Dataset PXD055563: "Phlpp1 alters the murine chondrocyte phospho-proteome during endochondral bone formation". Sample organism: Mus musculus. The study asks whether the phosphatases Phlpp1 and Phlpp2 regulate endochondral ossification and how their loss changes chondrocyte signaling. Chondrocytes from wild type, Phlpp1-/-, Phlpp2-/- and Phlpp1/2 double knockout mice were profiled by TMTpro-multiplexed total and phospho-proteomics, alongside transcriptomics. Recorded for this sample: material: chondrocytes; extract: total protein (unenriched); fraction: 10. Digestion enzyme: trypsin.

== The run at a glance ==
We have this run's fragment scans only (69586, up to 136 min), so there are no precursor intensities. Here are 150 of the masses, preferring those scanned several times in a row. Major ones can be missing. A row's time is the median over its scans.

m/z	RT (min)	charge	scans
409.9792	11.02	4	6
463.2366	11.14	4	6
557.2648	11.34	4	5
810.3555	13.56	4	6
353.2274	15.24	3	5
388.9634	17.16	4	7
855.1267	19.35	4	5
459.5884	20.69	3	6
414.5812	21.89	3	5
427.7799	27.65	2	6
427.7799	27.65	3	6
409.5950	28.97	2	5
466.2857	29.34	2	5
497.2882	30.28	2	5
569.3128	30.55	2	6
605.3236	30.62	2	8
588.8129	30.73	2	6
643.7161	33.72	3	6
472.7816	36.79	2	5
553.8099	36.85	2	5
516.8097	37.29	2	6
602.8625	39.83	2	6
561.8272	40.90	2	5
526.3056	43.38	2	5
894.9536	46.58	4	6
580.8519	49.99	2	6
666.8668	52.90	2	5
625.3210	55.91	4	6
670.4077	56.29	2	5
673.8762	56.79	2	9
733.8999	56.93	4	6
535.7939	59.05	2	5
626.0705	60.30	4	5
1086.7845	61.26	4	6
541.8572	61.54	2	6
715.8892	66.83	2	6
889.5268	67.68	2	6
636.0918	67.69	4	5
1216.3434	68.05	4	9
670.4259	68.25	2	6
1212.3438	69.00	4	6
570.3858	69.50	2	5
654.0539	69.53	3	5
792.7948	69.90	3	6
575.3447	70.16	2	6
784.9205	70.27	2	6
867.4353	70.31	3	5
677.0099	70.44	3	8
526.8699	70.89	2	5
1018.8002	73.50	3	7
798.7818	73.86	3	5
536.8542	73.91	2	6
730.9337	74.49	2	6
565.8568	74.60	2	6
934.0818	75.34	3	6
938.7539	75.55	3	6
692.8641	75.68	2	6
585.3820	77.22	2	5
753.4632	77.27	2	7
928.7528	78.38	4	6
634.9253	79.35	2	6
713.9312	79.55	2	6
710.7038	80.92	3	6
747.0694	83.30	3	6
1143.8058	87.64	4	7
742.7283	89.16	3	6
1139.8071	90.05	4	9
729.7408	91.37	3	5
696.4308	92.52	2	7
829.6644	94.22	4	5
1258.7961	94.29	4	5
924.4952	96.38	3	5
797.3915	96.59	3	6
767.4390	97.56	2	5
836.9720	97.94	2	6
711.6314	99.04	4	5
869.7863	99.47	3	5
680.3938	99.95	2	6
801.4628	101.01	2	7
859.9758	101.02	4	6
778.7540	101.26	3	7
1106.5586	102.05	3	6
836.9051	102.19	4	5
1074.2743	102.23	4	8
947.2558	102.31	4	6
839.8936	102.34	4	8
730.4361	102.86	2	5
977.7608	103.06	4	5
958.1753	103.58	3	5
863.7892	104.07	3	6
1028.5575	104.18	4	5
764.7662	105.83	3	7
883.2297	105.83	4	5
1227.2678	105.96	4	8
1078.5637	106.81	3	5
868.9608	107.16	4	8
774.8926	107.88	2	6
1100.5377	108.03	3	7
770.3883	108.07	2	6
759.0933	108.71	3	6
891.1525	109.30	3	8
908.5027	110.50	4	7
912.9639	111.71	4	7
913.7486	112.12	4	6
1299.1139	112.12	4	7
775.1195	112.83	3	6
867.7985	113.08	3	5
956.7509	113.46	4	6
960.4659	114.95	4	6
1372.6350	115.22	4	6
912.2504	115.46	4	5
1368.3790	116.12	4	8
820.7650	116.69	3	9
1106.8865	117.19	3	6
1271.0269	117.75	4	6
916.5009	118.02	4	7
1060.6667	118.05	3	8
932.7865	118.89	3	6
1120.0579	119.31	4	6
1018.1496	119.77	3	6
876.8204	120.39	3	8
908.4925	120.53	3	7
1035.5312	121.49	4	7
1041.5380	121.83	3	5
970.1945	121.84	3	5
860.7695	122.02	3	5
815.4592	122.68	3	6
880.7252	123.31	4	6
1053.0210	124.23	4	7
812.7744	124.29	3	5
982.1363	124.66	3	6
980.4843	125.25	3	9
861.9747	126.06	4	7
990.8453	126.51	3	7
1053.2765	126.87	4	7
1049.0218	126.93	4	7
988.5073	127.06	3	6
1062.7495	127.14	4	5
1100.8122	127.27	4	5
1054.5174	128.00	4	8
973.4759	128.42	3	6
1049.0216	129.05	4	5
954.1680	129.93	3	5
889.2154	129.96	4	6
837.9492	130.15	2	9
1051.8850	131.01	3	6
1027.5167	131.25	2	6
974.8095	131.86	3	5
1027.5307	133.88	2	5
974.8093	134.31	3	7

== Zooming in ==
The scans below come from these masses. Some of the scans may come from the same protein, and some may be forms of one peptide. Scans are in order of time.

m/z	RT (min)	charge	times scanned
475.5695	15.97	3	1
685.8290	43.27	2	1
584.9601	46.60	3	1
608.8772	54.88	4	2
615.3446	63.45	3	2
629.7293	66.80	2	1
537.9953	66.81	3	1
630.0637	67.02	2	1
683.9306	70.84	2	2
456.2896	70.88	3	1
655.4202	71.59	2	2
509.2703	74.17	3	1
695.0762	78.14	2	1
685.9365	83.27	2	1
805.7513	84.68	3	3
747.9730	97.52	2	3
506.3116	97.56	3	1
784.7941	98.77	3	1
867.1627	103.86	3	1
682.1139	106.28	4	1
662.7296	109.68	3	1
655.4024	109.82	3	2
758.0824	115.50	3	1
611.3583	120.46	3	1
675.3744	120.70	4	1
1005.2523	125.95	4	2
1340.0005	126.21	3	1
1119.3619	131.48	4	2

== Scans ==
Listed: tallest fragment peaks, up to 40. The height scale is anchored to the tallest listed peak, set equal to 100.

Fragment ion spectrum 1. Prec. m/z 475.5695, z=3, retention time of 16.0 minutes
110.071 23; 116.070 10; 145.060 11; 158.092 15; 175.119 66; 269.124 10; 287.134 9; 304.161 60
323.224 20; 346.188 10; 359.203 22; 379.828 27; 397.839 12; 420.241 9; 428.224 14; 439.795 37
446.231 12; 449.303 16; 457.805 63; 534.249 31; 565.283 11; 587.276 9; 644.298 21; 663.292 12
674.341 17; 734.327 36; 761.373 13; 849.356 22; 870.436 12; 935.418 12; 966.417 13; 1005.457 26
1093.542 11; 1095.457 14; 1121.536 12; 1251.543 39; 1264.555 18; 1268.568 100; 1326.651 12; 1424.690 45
Peak annotations:
* 175.119 = y1
* 304.161 = y2
* 1424.690 = p
* 734.327 = y6
* 534.249 = y4
* 1005.457 = y8
* 849.356 = y7
* 674.341 = b3-NH3
* 158.092 = y1-NH3
* 446.231 = b5^2
* 1121.536 = b7
* 663.292 = y5
* 1093.542 = a7
* 346.188 = b3^2
* 420.241 = b1
* 287.134 = y2-NH3
Ranked matches:
1. [TMTpro]-DRDAETEER	secure, 99%
Source protein: DIS3-like exonuclease 1 (Dis3l, Q8C0S1)

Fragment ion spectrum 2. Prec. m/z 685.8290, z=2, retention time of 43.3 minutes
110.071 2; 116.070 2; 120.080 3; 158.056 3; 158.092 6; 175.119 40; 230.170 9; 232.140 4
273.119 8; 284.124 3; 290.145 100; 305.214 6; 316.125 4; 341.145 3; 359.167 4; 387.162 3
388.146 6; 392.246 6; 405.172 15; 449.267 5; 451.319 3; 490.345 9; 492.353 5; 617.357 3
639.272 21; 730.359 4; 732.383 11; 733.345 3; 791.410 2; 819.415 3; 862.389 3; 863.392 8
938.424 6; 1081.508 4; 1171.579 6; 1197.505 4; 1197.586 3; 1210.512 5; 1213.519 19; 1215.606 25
Peak annotations:
* 290.145 = y2
* 175.119 = y1
* 639.272 = y5
* 405.172 = y3
* 732.383 = b5
* 273.119 = y2-NH3
* 392.246 = b1
* 388.146 = y3-NH3
* 305.214 = cleaved tag
* 158.092 = y1-NH3
* 449.267 = b2
* 1081.508 = b8
* 819.415 = b6
* 120.080 = Imm-F
* 617.357 = b4
* 284.124 = internal-PAD
* 387.162 = y3-H2O
* 341.145 = internal-GPAD
Ranked matches:
1. [TMTpro]-SGPADSFN[Deamidated]DR	secure, 99%
Source protein: Leucine--tRNA ligase, cytoplasmic (Lars1, Q8BMJ2)

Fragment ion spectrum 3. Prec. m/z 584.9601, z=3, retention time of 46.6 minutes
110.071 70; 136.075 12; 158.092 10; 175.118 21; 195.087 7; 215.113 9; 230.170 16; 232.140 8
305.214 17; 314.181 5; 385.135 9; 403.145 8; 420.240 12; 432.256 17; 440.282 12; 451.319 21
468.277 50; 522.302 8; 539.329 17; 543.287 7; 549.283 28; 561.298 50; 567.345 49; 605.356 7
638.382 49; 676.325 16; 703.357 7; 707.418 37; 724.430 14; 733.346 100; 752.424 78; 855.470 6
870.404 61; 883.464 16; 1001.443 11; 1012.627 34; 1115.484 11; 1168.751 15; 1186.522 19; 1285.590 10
Peak annotations:
* 733.346 = y7
* 752.424 = b4
* 110.071 = Imm-H
* 870.404 = y8
* 468.277 = b1
* 561.298 = y5
* 638.382 = b3
* 567.345 = b2
* 175.118 = y1
* 1186.522 = y11
* 432.256 = y4
* 305.214 = cleaved tag
* 676.325 = y6
* 883.464 = b5
* 724.430 = a4
* 136.075 = Imm-Y
* 440.282 = a1
* 1115.484 = y10
* 1001.443 = y9
* 1285.590 = y12
* 158.092 = y1-NH3
* 215.113 = y2-NH3
* 232.140 = y2
* 403.145 = internal-GDET
* 543.287 = y5-H2O
* 195.087 = internal-HG
* 855.470 = a5
* 314.181 = y3-NH3
Ranked matches:
1. [TMTpro]-YVANMHGDETVGR	secure, 99%
Source protein: Carboxypeptidase M (Cpm, Q80V42)

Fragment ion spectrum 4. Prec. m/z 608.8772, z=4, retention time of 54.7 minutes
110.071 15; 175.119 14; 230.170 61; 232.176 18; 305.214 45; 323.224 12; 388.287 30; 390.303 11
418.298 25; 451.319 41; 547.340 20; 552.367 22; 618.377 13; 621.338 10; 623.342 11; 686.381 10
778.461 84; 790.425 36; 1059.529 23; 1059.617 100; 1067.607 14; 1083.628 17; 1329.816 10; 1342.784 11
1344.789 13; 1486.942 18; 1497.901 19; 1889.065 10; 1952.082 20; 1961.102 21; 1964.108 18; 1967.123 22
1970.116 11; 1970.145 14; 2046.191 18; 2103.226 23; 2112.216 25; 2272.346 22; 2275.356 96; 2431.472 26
Peak annotations:
* 778.461 = y4
* 305.214 = cleaved tag
* 451.319 = y1
* 790.425 = b5
* 418.298 = b1
* 552.367 = y2
* 547.340 = b2
* 618.377 = b3
* 390.303 = a1
Ranked matches:
1. [TMTpro]-LEAGDK[TMTpro]K[TMTpro]PETK[TMTpro]	secure, 99%
Source protein: NADH dehydrogenase [ubiquinone] iron-sulfur protein 3, mitochondrial (Ndufs3, Q9DCT2)

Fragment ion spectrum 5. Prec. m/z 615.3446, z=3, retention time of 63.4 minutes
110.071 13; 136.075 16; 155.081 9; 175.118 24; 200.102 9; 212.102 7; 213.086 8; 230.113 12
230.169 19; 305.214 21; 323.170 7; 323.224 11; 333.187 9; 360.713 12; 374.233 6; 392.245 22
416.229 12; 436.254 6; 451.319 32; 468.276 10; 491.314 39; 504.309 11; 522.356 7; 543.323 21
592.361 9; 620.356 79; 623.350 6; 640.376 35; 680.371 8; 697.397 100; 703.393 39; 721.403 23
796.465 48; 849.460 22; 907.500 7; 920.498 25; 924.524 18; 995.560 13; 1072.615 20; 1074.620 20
Peak annotations:
* 697.397 = y7
* 620.356 = b3
* 796.465 = y8
* 491.314 = b2
* 703.393 = b4-H2O
* 640.376 = y6
* 920.498 = b6
* 175.118 = y1
* 721.403 = b4
* 392.245 = b1
* 849.460 = b5
* 543.323 = y5
* 305.214 = cleaved tag
* 924.524 = y9
* 995.560 = y10
* 230.113 = internal-TQ
* 200.102 = internal-QA
* 592.361 = a3
* 155.081 = internal-GP
* 680.371 = y7-NH3
* 212.102 = internal-TQ-H2O
* 323.170 = internal-GPPA
* 907.500 = y9-NH3
* 623.350 = y6-NH3
Ranked matches:
1. [TMTpro]-SVETQAQVGPPALSR	secure, 99%
Source protein: Conserved oligomeric Golgi complex subunit 1 (Cog1, Q9Z160)

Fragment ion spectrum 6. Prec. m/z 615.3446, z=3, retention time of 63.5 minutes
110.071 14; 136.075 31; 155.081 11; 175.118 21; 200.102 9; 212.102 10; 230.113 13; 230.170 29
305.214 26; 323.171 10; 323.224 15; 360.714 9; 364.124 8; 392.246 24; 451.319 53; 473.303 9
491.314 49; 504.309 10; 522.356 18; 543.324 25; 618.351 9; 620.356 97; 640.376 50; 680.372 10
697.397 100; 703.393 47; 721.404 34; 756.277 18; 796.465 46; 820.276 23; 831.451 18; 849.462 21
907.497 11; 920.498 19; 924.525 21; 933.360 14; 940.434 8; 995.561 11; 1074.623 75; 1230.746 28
The same precursor as scan 5 and at about the same time. Shared peaks include scan 5's b6, y1, y5, y6, y7, y8, y9 and y10.
Peak annotations:
* 697.397 = y7
* 620.356 = b3
* 640.376 = y6
* 491.314 = b2
* 703.393 = b4-H2O
* 796.465 = y8
* 721.404 = b4
* 305.214 = cleaved tag
* 543.324 = y5
* 392.246 = b1
* 175.118 = y1
* 924.525 = y9
* 849.462 = b5
* 920.498 = b6
* 831.451 = b5-H2O
* 230.113 = internal-TQ
* 155.081 = internal-GP
* 995.561 = y10
* 907.497 = y9-NH3
* 680.372 = y7-NH3
* 212.102 = internal-TQ-H2O
* 323.171 = internal-GPPA
* 473.303 = b2-H2O
* 200.102 = internal-QA
Ranked matches:
1. [TMTpro]-SVETQAQVGPPALSR	secure, 99%
Source protein: Conserved oligomeric Golgi complex subunit 1 (Cog1, Q9Z160)

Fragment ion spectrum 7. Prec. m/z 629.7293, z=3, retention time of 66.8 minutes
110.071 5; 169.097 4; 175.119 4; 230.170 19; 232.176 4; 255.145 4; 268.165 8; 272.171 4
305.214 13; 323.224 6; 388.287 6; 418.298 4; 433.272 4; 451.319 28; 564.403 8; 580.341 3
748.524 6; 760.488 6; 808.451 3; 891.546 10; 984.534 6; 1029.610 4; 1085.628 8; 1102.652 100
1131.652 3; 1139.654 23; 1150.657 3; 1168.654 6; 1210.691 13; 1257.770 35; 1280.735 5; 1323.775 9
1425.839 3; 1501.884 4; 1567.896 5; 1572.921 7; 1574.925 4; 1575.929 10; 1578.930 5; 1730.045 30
Peak annotations:
* 451.319 = y1
* 1139.654 = b5
* 1210.691 = b6
* 305.214 = cleaved tag
* 1323.775 = b7
* 564.403 = y2
* 748.524 = y4
* 1150.657 = y8
Ranked matches:
1. [TMTpro]-K[TMTpro]GTEDALLK[TMTpro]	secure, 99%
Source protein: Serum response factor-binding protein 1 (Srfbp1, Q9CZ91)

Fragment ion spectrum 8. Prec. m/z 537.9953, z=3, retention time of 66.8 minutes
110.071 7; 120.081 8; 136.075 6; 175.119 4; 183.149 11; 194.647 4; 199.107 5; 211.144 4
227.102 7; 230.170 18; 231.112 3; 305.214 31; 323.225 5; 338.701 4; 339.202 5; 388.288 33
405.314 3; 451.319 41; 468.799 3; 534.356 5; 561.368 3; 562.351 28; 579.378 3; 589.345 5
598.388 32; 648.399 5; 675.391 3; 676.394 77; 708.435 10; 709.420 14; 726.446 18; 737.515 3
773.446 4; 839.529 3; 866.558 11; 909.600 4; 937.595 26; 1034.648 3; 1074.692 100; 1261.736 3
Peak annotations:
* 676.394 = b3
* 451.319 = y1
* 598.388 = y2
* 305.214 = cleaved tag
* 562.351 = b2
* 726.446 = y3
* 709.420 = y3-NH3
* 183.149 = internal-PL-CO
* 708.435 = y3-H2O
* 120.081 = Imm-F
* 534.356 = a2
* 339.202 = internal-PLQ
* 648.399 = a3
* 338.701 = b3^2
* 211.144 = internal-PL
* 773.446 = b4
* 405.314 = a1
* 468.799 = y5^2
* 839.529 = y4
Ranked matches:
1. K[TMTpro]ENPLQFK[TMTpro]	probable, 95%
Source protein: Radixin (Rdx, P26043)

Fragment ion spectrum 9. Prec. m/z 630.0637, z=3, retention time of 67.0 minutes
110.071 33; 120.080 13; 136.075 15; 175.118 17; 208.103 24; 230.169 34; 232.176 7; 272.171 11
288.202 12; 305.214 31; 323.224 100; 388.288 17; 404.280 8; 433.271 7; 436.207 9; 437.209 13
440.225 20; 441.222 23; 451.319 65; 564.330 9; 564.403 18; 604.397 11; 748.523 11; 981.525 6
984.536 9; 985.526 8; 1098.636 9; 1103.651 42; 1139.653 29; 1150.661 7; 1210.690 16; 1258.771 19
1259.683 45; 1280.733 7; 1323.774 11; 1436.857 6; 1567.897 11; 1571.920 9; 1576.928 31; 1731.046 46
Peak annotations:
* 451.319 = y1
* 305.214 = cleaved tag
* 1139.653 = b5
* 564.403 = y2
* 1210.690 = b6
* 1323.774 = b7
* 748.523 = y4
* 1150.661 = y8
* 1436.857 = b8
Ranked matches:
1. [TMTpro]-K[TMTpro]GTEDALLK[TMTpro] picked at isotope +1	secure, 99%
Source protein: Serum response factor-binding protein 1 (Srfbp1, Q9CZ91)

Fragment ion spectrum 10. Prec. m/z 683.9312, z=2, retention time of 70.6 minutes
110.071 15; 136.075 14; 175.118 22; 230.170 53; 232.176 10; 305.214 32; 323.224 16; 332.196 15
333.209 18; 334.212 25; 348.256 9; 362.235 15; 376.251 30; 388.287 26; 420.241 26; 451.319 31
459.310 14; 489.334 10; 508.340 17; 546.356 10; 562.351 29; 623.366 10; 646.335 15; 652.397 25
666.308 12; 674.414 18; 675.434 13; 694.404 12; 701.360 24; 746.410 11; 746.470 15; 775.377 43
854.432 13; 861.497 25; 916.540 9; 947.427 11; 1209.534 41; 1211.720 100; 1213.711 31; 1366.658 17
Peak annotations:
* 305.214 = cleaved tag
* 451.319 = y1
* 376.251 = b1
* 562.351 = y2-H2O
* 861.497 = y5-NH3
* 674.414 = b4
* 675.434 = y3-H2O
* 546.356 = b3
* 489.334 = b2
* 348.256 = a1
* 916.540 = b6
Ranked matches:
1. [TMTpro]-ALGQLEK[TMTpro]	secure, 98%
Source protein: Spliceosome associated factor 3, U4/U6 recycling protein (Sart3, Q9JLI8)

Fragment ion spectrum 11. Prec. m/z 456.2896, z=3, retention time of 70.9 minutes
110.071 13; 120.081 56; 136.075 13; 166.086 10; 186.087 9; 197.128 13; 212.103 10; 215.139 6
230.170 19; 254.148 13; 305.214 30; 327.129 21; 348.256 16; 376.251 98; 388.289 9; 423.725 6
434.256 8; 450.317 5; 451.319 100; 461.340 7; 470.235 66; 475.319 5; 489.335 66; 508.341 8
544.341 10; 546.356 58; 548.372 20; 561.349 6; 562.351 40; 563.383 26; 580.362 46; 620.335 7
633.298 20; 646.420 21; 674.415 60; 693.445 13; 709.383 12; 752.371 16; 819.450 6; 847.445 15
Same neutral mass as scan 10, in a different charge state and at about the same time. Recurring here: that scan's b1, b2, b3, b4 and y1.
Peak annotations:
* 451.319 = y1
* 376.251 = b1
* 489.335 = b2
* 674.415 = b4
* 546.356 = b3
* 580.362 = y2
* 562.351 = y2-H2O
* 305.214 = cleaved tag
* 646.420 = a4
* 348.256 = a1
* 693.445 = y3
* 186.087 = internal-GQ
* 461.340 = a2
Ranked matches:
1. [TMTpro]-ALGQLEK[TMTpro]	secure, 99%
Source protein: Spliceosome associated factor 3, U4/U6 recycling protein (Sart3, Q9JLI8)

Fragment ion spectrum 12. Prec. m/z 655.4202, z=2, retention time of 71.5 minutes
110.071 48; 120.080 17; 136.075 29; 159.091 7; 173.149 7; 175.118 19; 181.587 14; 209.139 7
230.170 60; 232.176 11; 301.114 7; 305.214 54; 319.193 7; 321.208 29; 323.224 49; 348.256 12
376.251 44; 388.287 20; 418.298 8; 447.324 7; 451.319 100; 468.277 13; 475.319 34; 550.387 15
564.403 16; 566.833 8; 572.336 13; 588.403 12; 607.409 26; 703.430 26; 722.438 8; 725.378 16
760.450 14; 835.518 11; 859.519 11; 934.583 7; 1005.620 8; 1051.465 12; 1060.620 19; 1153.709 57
Peak annotations:
* 451.319 = y1
* 305.214 = cleaved tag
* 376.251 = b1
* 475.319 = b2
* 607.409 = y3
* 703.430 = b4
* 550.387 = y2
* 760.450 = b5
* 348.256 = a1
* 588.403 = b3
* 859.519 = b6
* 835.518 = y5
* 722.438 = y4
* 934.583 = y6
* 447.324 = a2
Ranked matches:
1. [TMTpro]-AVLDGVK[TMTpro]	secure, 99%
Source protein: CRK SH3-binding GNRP (Rapgef1, Q3UHC1)

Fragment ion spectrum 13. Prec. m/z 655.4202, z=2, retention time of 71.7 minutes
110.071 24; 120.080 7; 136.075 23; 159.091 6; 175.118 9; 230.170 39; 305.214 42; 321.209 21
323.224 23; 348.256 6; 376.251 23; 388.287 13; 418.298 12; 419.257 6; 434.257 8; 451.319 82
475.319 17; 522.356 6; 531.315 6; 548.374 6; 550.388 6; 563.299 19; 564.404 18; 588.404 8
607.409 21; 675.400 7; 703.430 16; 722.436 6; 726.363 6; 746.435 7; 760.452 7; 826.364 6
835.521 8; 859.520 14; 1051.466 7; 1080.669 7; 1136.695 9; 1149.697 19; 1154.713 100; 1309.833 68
The same precursor as scan 12 and at about the same time. Recurring here: that scan's b4, b5, b6, y1, y2, y3, y4 and y5.
Peak annotations:
* 451.319 = y1
* 1309.833 = p
* 305.214 = cleaved tag
* 376.251 = b1
* 607.409 = y3
* 475.319 = b2
* 703.430 = b4
* 859.520 = b6
* 588.404 = b3
* 835.521 = y5
* 760.452 = b5
* 348.256 = a1
* 550.388 = y2
* 722.436 = y4
Ranked matches:
1. [TMTpro]-AVLDGVK[TMTpro]	secure, 99%
Source protein: CRK SH3-binding GNRP (Rapgef1, Q3UHC1)

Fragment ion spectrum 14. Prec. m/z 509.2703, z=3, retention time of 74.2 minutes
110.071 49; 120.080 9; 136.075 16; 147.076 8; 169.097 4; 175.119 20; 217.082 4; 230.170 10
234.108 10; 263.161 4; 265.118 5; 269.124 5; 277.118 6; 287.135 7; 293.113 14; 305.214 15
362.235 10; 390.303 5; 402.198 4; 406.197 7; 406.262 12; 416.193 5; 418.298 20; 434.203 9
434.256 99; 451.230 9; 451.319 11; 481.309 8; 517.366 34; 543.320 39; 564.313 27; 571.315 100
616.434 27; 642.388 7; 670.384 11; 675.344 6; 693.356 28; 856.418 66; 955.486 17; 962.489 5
Peak annotations:
* 571.315 = b2
* 434.256 = b1
* 856.418 = y6
* 110.071 = Imm-H
* 543.320 = a2
* 693.356 = y5
* 564.313 = y4
* 175.119 = y1
* 955.486 = y7
* 136.075 = Imm-Y
* 305.214 = cleaved tag
* 293.113 = internal-YE
* 406.262 = a1
* 670.384 = b3
* 451.230 = y3
* 120.080 = Imm-F
* 434.203 = y3-NH3
* 287.135 = y2-NH3
* 642.388 = a3
* 406.197 = internal-YEL
* 277.118 = internal-FE
* 675.344 = y5-H2O
* 265.118 = internal-YE-CO
* 962.489 = b5
Ranked matches:
1. [TMTpro]-EHVYELFER	secure, 99%
Source protein: Spliceosome associated factor 3, U4/U6 recycling protein (Sart3, Q9JLI8)

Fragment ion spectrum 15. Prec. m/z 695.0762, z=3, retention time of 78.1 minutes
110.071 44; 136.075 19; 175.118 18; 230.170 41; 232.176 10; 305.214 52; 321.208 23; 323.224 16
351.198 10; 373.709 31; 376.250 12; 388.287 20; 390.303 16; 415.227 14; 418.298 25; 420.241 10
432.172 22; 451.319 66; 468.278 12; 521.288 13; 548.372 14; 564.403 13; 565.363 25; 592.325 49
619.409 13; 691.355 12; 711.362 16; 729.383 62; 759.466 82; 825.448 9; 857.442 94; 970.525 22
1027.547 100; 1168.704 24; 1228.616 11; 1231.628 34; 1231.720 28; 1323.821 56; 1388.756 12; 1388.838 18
Peak annotations:
* 1027.547 = b7
* 857.442 = b5
* 759.466 = y4
* 451.319 = y1
* 729.383 = b4
* 305.214 = cleaved tag
* 592.325 = b3
* 110.071 = Imm-H
* 565.363 = y2
* 970.525 = b6
* 521.288 = b2
* 420.241 = b1
Ranked matches:
1. [TMTpro]-DTAHQLGLLAPPNK[TMTpro]	secure, 99%
Source protein: Oncostatin-M-specific receptor subunit beta (Osmr, O70458)

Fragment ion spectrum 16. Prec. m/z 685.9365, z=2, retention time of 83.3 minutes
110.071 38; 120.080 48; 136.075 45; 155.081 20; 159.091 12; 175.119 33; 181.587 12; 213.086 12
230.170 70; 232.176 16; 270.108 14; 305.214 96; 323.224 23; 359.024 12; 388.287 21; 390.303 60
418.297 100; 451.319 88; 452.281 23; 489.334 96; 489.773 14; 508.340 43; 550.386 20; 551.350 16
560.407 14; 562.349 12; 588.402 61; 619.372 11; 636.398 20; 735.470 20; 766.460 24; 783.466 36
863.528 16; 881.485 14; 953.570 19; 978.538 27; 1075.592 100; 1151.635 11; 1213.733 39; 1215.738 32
Peak annotations:
* 418.297 = b1
* 305.214 = cleaved tag
* 489.334 = b2
* 451.319 = y1
* 588.402 = b3
* 390.303 = a1
* 120.080 = Imm-F
* 508.340 = y2
* 783.466 = y4
* 735.470 = b4
* 636.398 = y3
* 953.570 = y6
* 863.528 = b5
* 560.407 = a3
* 619.372 = y3-NH3
Ranked matches:
1. [TMTpro]-IAVFQGK[TMTpro]	secure, 99%
Source protein: Serum response factor-binding protein 1 (Srfbp1, Q9CZ91)

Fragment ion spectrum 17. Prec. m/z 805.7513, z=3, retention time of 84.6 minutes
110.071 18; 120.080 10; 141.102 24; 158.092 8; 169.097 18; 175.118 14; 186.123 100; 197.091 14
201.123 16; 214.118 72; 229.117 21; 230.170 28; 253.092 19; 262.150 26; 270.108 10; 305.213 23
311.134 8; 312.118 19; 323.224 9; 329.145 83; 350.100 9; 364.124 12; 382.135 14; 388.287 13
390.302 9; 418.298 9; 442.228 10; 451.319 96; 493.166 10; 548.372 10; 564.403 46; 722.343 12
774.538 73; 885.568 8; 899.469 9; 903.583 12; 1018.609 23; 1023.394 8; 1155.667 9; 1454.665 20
Peak annotations:
* 186.123 = a2
* 451.319 = y1
* 329.145 = b3
* 774.538 = y4
* 214.118 = b2
* 564.403 = y2
* 1018.609 = y6
* 305.213 = cleaved tag
* 229.117 = internal-DL
* 253.092 = internal-HD
* 312.118 = b3-NH3
* 110.071 = Imm-H
* 201.123 = internal-LS
* 197.091 = b2-NH3
* 382.135 = internal-EHD
* 364.124 = internal-EHD-H2O
* 903.583 = y5
* 442.228 = b4
* 1155.667 = y7
* 350.100 = internal-SDM[Oxidation]
* 885.568 = y5-H2O
* 311.134 = b3-H2O
Ranked matches:
1. NVDLLSDM[Oxidation]VQEHDEPILK[TMTpro]	probable, 95%
Source protein: Nucleosome assembly protein 1-like 1 (Nap1l1, P28656)

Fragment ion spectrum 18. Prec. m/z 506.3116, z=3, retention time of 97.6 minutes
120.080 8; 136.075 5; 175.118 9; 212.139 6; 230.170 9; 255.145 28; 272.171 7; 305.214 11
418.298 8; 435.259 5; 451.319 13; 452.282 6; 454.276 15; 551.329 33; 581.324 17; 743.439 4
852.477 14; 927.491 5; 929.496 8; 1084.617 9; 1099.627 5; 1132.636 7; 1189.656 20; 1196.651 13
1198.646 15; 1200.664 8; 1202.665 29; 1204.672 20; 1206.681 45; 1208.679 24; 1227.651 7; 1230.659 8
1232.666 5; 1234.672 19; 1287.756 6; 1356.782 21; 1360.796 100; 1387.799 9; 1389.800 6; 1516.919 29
Peak annotations: none made
Ranked matches: unidentified

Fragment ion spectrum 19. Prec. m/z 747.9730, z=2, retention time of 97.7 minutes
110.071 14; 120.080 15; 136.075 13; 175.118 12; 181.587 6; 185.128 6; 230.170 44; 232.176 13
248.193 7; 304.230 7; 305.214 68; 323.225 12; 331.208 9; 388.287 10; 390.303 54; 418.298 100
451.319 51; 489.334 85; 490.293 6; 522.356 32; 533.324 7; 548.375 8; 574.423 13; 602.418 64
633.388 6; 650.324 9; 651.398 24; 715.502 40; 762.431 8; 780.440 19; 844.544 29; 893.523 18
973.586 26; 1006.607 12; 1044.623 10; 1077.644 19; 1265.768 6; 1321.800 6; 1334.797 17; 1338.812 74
Peak annotations:
* 418.298 = b1
* 489.334 = b2
* 305.214 = cleaved tag
* 602.418 = b3
* 390.303 = a1
* 451.319 = y1
* 715.502 = b4
* 522.356 = y2
* 844.544 = b5
* 973.586 = b6
* 651.398 = y3
* 780.440 = y4
* 1077.644 = y7
* 893.523 = y5
* 574.423 = a3
* 1006.607 = y6
* 1044.623 = b7
* 762.431 = y4-H2O
* 633.388 = y3-H2O
* 185.128 = internal-AL
Ranked matches:
1. [TMTpro]-IALLEEAK[TMTpro]	probable, 95%
Source protein: Radixin (Rdx, P26043) (or a close relative)

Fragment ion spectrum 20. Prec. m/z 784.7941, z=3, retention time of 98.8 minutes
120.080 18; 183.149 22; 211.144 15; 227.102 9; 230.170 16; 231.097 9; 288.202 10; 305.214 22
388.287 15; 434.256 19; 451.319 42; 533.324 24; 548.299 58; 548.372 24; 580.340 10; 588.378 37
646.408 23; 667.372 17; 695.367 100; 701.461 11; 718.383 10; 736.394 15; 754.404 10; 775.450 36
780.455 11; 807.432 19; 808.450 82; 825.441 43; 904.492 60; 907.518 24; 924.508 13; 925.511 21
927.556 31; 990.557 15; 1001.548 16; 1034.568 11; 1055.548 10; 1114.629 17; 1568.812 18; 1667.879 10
Peak annotations:
* 904.492 = b5
* 451.319 = y1
* 588.378 = y2
* 775.450 = b4
* 927.556 = y5
* 533.324 = b2
* 646.408 = b3
* 305.214 = cleaved tag
* 434.256 = b1
* 1114.629 = b7
* 1001.548 = b6
* 780.455 = y11-H2O^2
* 701.461 = y3
Ranked matches:
1. [TMTpro]-EVLEEPLPLTPEIHK[TMTpro]	secure, 99%
Source protein: Oncostatin-M-specific receptor subunit beta (Osmr, O70458)

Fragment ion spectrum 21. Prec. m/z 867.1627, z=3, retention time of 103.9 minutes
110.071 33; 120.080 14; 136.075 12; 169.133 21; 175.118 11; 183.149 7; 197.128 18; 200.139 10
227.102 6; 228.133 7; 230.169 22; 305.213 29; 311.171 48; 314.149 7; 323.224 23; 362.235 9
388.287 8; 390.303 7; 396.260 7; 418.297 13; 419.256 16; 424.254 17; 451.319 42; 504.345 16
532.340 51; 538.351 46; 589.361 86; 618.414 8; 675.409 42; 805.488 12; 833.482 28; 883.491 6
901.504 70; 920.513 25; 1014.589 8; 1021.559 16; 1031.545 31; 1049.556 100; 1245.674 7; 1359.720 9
Peak annotations:
* 1049.556 = b8
* 589.361 = b4
* 901.504 = y5
* 532.340 = b3
* 311.171 = internal-PVN
* 538.351 = y2
* 675.409 = y3
* 451.319 = y1
* 110.071 = Imm-H
* 1031.545 = b8-H2O
* 305.213 = cleaved tag
* 833.482 = b6
* 920.513 = b7
* 169.133 = internal-PV-CO
* 197.128 = internal-PV
* 424.254 = internal-PVNI
* 419.256 = b2
* 504.345 = a3
* 1021.559 = a8
* 120.080 = Imm-F
* 805.488 = a6
* 200.139 = internal-NI-CO
* 1359.720 = b11
* 362.235 = b1
* 1014.589 = y6
* 1245.674 = b10
* 228.133 = internal-NI
* 883.491 = y5-H2O
* 227.102 = internal-EP
Ranked matches:
1. [TMTpro]-GGIGPFSEPVNIIIPEHSK[TMTpro]	secure, 99%
Source protein: Tyrosine-protein kinase Mer (Mertk, Q60805)

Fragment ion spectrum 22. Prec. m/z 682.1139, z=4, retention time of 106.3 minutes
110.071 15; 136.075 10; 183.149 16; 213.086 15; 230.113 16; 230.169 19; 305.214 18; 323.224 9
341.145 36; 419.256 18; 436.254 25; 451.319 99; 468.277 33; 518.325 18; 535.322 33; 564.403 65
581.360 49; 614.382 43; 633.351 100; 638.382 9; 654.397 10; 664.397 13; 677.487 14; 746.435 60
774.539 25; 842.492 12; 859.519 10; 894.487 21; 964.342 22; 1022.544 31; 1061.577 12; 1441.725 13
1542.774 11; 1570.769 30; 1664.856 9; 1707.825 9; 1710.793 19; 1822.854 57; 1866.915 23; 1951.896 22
Compared with scan 17, this peptide measures about 310.19 Da heavier. The peaks in common include scan 17's y1, y2 and y4.
Peak annotations:
* 633.351 = b3
* 451.319 = y1
* 564.403 = y2
* 746.435 = b4
* 1822.854 = b13
* 1570.769 = b11
* 774.539 = y4
* 1866.915 = y13
* 1951.896 = b14
* 305.214 = cleaved tag
* 518.325 = b2
* 419.256 = b1
* 110.071 = Imm-H
* 677.487 = y3
* 1061.577 = b7
* 842.492 = b5-NH3
* 1542.774 = a11
* 859.519 = b5
* 1664.856 = y11
* 1707.825 = b12
Ranked matches:
1. [TMTpro]-NVDLLSDMVQEHDEPILK[TMTpro] with a sodium ion in place of a proton (+21.982 Da); the site is not settled	probable, 90%
Source protein: Nucleosome assembly protein 1-like 1 (Nap1l1, P28656)

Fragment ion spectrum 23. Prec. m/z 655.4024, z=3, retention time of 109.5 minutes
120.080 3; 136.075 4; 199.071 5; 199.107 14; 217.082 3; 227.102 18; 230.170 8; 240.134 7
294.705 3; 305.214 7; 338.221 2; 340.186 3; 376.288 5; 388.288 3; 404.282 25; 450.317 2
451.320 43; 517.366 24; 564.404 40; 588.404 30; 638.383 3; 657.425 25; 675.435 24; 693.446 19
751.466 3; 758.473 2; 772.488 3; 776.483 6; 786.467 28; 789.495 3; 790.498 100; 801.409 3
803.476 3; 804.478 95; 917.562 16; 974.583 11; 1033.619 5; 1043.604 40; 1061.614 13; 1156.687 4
Peak annotations:
* 790.498 = y4
* 804.478 = b5
* 451.320 = y1
* 564.404 = y2
* 1043.604 = b8-H2O
* 588.404 = b3
* 786.467 = b5-H2O
* 657.425 = b4-H2O
* 404.282 = b1
* 517.366 = b2
* 675.435 = b4
* 693.446 = y3
* 227.102 = internal-PE
* 917.562 = b6
* 199.107 = internal-PE-CO
* 1061.614 = b8
* 974.583 = b7
* 305.214 = cleaved tag
* 776.483 = a5
* 199.071 = internal-SE-H2O
* 376.288 = a1
* 1033.619 = a8
* 1156.687 = b9-H2O
* 340.186 = internal-LPE
* 772.488 = y4-H2O
* 217.082 = internal-SE
* 338.221 = y3-H2O^2
Ranked matches:
1. [TMTpro]-VIASELGSLPELK[TMTpro]	secure, 99%
Source protein: Leucine--tRNA ligase, cytoplasmic (Lars1, Q8BMJ2)

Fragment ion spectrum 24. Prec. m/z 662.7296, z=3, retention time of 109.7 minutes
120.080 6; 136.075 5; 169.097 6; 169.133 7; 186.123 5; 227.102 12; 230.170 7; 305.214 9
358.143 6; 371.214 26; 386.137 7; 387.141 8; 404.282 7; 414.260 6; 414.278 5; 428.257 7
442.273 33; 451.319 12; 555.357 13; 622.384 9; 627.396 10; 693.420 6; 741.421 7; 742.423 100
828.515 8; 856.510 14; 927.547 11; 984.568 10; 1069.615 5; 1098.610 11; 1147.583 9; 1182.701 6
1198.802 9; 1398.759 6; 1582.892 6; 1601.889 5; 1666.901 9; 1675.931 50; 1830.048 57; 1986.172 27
Peak annotations:
* 1986.172 = p
* 451.319 = y1
* 305.214 = cleaved tag
* 404.282 = b1
* 1182.701 = y8
* 1582.892 = y12
* 1069.615 = y7
Ranked matches:
1. [TMTpro]-VIASELGSLPELK[TMTpro] with a sodium ion in place of a proton (+21.982 Da); the site is not settled	uncertain, 40%
2. something unlisted	uncertain, 60%
Source protein: Leucine--tRNA ligase, cytoplasmic (Lars1, Q8BMJ2), if the peptide is right

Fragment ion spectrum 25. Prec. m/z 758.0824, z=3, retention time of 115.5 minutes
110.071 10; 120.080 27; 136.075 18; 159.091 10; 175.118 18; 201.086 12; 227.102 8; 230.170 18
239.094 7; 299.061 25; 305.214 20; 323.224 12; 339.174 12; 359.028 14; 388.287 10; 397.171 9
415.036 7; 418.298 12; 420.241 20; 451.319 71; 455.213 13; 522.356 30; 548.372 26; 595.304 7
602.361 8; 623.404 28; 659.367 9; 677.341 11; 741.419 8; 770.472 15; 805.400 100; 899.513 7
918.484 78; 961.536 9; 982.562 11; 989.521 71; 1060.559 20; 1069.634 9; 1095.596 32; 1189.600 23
Peak annotations:
* 805.400 = b4
* 918.484 = b5
* 989.521 = b6
* 451.319 = y1
* 522.356 = y2
* 623.404 = y3
* 120.080 = Imm-F
* 1189.600 = b8
* 1060.559 = b7
* 305.214 = cleaved tag
* 420.241 = b1
* 770.472 = y4
* 201.086 = internal-AE
* 677.341 = b3
* 899.513 = y5
Ranked matches:
1. [TMTpro]-N[Deamidated]QEQLAAELAEFTAK[TMTpro]	secure, 99%
Source protein: Radixin (Rdx, P26043)

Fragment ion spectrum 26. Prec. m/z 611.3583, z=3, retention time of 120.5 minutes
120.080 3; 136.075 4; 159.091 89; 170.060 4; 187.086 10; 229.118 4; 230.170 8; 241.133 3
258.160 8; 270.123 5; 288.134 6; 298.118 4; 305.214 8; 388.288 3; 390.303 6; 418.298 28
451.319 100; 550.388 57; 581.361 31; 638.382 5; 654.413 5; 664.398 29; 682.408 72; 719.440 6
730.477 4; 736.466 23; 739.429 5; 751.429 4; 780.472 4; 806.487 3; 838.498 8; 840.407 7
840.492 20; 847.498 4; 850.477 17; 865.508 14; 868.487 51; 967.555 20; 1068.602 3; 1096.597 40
Peak annotations:
* 451.319 = y1
* 159.091 = Imm-W
* 682.408 = b3
* 550.388 = y2
* 868.487 = b4
* 1096.597 = b6
* 581.361 = b2
* 664.398 = b3-H2O
* 418.298 = b1
* 736.466 = y3
* 840.492 = a4
* 967.555 = b5
* 850.477 = b4-H2O
* 865.508 = y4
* 305.214 = cleaved tag
* 288.134 = internal-TW
* 390.303 = a1
* 719.440 = y3-NH3
* 654.413 = a3
* 270.123 = internal-TW-H2O
* 229.118 = internal-VE
* 847.498 = y4-H2O
* 136.075 = Imm-Y
* 1068.602 = a6
Ranked matches:
1. [TMTpro]-LYTWVEWVK[TMTpro]	secure, 99%
Source protein: Leucine--tRNA ligase, cytoplasmic (Lars1, Q8BMJ2)

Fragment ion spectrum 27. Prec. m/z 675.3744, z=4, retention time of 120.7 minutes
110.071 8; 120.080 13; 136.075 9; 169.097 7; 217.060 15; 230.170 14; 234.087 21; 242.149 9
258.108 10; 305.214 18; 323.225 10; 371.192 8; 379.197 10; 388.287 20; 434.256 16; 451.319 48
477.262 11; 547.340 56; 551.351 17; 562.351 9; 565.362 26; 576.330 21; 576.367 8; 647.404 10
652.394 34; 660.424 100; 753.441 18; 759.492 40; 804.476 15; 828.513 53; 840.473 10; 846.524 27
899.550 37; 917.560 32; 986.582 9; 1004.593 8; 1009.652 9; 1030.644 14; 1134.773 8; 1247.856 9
Peak annotations:
* 660.424 = b3
* 547.340 = b2
* 828.513 = b5-H2O
* 451.319 = y1
* 759.492 = b4
* 899.550 = b6-H2O
* 652.394 = y3
* 917.560 = b6
* 846.524 = b5
* 565.362 = y2
* 305.214 = cleaved tag
* 753.441 = y4
* 434.256 = b1
* 1030.644 = b7
* 840.473 = y5
* 258.108 = internal-QE
* 242.149 = internal-LQ
* 371.192 = internal-LQE
Ranked matches:
1. [TMTpro]-ELLVSALQELETNNSTSNK[TMTpro]	secure, 99%
Source protein: Conserved oligomeric Golgi complex subunit 1 (Cog1, Q9Z160)

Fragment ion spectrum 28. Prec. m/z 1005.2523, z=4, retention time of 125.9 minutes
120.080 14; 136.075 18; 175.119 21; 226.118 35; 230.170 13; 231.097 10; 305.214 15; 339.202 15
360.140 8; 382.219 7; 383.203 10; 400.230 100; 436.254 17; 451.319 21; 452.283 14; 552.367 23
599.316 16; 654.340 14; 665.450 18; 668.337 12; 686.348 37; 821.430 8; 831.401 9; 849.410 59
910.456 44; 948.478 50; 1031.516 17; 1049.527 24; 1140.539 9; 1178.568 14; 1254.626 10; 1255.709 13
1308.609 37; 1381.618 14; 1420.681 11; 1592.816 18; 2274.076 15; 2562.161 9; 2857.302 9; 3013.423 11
Peak annotations:
* 910.456 = b6
* 552.367 = y2
* 451.319 = y1
* 665.450 = y3
* 136.075 = Imm-Y
* 305.214 = cleaved tag
* 2274.076 = b17
* 452.283 = b1
* 654.340 = b3
* 120.080 = Imm-F
* 1255.709 = y8
Ranked matches:
1. [TMTpro]-FSDAGQPMSFVLEFHFEPNDYFTNEVLTK[TMTpro]	probable, 90%
Source protein: Nucleosome assembly protein 1-like 1 (Nap1l1, P28656)

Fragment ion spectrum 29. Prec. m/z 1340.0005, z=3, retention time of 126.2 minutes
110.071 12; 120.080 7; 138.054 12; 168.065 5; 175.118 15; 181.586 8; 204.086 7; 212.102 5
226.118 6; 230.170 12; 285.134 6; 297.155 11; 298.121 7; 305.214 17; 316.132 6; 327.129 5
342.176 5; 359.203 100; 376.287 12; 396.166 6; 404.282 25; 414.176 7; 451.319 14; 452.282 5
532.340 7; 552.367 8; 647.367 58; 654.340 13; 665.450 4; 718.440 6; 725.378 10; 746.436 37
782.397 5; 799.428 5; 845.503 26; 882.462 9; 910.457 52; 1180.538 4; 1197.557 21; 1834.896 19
Same neutral mass as scan 28, in a different charge state and at about the same time. Shared peaks include that scan's b1, b3, b6, y1, y2 and y3.
Peak annotations:
* 910.457 = b6
* 305.214 = cleaved tag
* 451.319 = y1
* 654.340 = b3
* 110.071 = Imm-H
* 725.378 = b4
* 882.462 = a6
* 552.367 = y2
* 414.176 = internal-EFH
* 298.121 = internal-PMS-H2O
* 120.080 = Imm-F
* 316.132 = internal-PMS
* 396.166 = internal-EFH-H2O
* 782.397 = b5
* 452.282 = b1
* 327.129 = internal-PND
* 665.450 = y3
Ranked matches:
1. [TMTpro]-FSDAGQPMSFVLEFHFEPNDYFTNEVLTK[TMTpro]	probable, 90%
Source protein: Nucleosome assembly protein 1-like 1 (Nap1l1, P28656)

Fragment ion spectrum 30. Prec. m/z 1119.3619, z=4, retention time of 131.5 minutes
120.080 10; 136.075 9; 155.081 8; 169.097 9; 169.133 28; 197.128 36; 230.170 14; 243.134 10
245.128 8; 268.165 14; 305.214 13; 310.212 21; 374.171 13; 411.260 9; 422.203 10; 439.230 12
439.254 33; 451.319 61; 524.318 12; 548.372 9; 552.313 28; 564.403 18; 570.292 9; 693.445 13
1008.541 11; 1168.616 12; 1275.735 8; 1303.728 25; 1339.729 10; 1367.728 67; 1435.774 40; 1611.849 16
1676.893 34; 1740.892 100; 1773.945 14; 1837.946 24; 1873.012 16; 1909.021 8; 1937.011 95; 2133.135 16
Peak annotations:
* 1740.892 = b12
* 1937.011 = b14
* 1367.728 = b9
* 451.319 = y1
* 1435.774 = y10
* 197.128 = internal-PV
* 1676.893 = b12-CH4SO
* 439.254 = internal-PVLE
* 552.313 = internal-PGIGNL
* 169.133 = internal-PV-CO
* 1303.728 = b9-CH4SO
* 1837.946 = b13
* 310.212 = internal-VLP
* 564.403 = y2
* 1873.012 = y15-NH3
* 2133.135 = b16
* 1611.849 = b11
* 268.165 = internal-IPG
* 1773.945 = b13-CH4SO
* 374.171 = internal-PFE
* 305.214 = cleaved tag
* 693.445 = y3
* 1168.616 = y7
* 439.230 = internal-PGIGN
* 1008.541 = b6
* 120.080 = Imm-F
* 243.134 = internal-LE
* 1339.729 = a9
* 570.292 = internal-PFEPV
* 169.097 = internal-PA
* 245.128 = internal-PF
* 1909.021 = a14
* 155.081 = internal-PG
Ranked matches:
1. [TMTpro]-FGIRDDM[Oxidation]VLPFEPVPVLEIPGIGNLPAVTVC[Carbamidomethyl]DELK[TMTpro]	probable, 90%
Source protein: Leucine--tRNA ligase, cytoplasmic (Lars1, Q8BMJ2)

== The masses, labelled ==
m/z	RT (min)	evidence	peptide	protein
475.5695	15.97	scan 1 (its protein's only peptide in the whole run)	[TMTpro]-DRDAETEER	Dis3l (rests on one peptide)
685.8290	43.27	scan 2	[TMTpro]-SGPADSFN[Deamidated]DR	Lars1
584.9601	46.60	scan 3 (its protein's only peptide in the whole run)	[TMTpro]-YVANMHGDETVGR	Cpm (rests on one peptide)
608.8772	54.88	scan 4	[TMTpro]-LEAGDK[TMTpro]K[TMTpro]PETK[TMTpro]	Ndufs3
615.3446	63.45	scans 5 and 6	[TMTpro]-SVETQAQVGPPALSR	Cog1
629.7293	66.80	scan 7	[TMTpro]-K[TMTpro]GTEDALLK[TMTpro]	Srfbp1
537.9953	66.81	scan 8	K[TMTpro]ENPLQFK[TMTpro]	Rdx
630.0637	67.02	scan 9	[TMTpro]-K[TMTpro]GTEDALLK[TMTpro] picked at isotope +1	Srfbp1
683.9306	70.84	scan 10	[TMTpro]-ALGQLEK[TMTpro]	Sart3
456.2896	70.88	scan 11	[TMTpro]-ALGQLEK[TMTpro]	Sart3
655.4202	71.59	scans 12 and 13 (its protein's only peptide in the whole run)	[TMTpro]-AVLDGVK[TMTpro]	Rapgef1 (rests on one peptide)
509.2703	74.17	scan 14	[TMTpro]-EHVYELFER	Sart3
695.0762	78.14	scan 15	[TMTpro]-DTAHQLGLLAPPNK[TMTpro]	Osmr
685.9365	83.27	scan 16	[TMTpro]-IAVFQGK[TMTpro]	Srfbp1
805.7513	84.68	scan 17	NVDLLSDM[Oxidation]VQEHDEPILK[TMTpro]	Nap1l1
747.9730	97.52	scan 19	[TMTpro]-IALLEEAK[TMTpro]	Rdx (or a close relative)
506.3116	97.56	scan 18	unknown	-
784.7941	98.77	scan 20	[TMTpro]-EVLEEPLPLTPEIHK[TMTpro]	Osmr
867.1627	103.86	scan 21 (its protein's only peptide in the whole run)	[TMTpro]-GGIGPFSEPVNIIIPEHSK[TMTpro]	Mertk (rests on one peptide)
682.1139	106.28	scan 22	[TMTpro]-NVDLLSDMVQEHDEPILK[TMTpro] and a sodium ion in place of a proton (+21.982 Da), position not fixed by the fragments	Nap1l1
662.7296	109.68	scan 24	[TMTpro]-VIASELGSLPELK[TMTpro] + a sodium ion in place of a proton (+21.982 Da) (site open) (only a guess)	Lars1, if the peptide is right
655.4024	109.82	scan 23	[TMTpro]-VIASELGSLPELK[TMTpro]	Lars1
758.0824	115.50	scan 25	[TMTpro]-N[Deamidated]QEQLAAELAEFTAK[TMTpro]	Rdx
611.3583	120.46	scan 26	[TMTpro]-LYTWVEWVK[TMTpro]	Lars1
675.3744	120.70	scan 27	[TMTpro]-ELLVSALQELETNNSTSNK[TMTpro]	Cog1
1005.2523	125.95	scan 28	[TMTpro]-FSDAGQPMSFVLEFHFEPNDYFTNEVLTK[TMTpro]	Nap1l1
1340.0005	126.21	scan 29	[TMTpro]-FSDAGQPMSFVLEFHFEPNDYFTNEVLTK[TMTpro]	Nap1l1
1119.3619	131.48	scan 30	[TMTpro]-FGIRDDM[Oxidation]VLPFEPVPVLEIPGIGNLPAVTVC[Carbamidomethyl]DELK[TMTpro]	Lars1

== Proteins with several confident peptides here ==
- Scans 2, 23, 26 and 30: 4 peptides of Leucine--tRNA ligase, cytoplasmic (Lars1, Q8BMJ2). These scans cover residues 418-452, 769-777, 788-797 and 973-985 of its 1178 residues. Scan 24 may belong here too.
- Scans 5, 6 and 27: 2 peptides of Conserved oligomeric Golgi complex subunit 1 (Cog1, Q9Z160). These scans cover residues 442-460 and 928-942 of its 980 residues.
- Scans 7, 9 and 16: 2 peptides of Serum response factor-binding protein 1 (Srfbp1, Q9CZ91). These scans cover residues 52-60 and 429-435 of its 441 residues.
- Scans 8, 19 and 25: 3 peptides of Radixin (Rdx, P26043). These scans cover residues 72-79 and 413-435 of its 583 residues. 1 of the peptides could also come from a close relative.
- Scans 10, 11 and 14: 2 peptides of Spliceosome associated factor 3, U4/U6 recycling protein (Sart3, Q9JLI8). These scans cover residues 168-176 and 289-295 of its 962 residues.
- Scans 15 and 20: 2 peptides of Oncostatin-M-specific receptor subunit beta (Osmr, O70458). These scans cover residues 24-38 and 873-886 of its 971 residues.
- Scans 17, 22, 28 and 29: 2 peptides of Nucleosome assembly protein 1-like 1 (Nap1l1, P28656). These scans cover residues 177-194 and 203-231 of its 391 residues.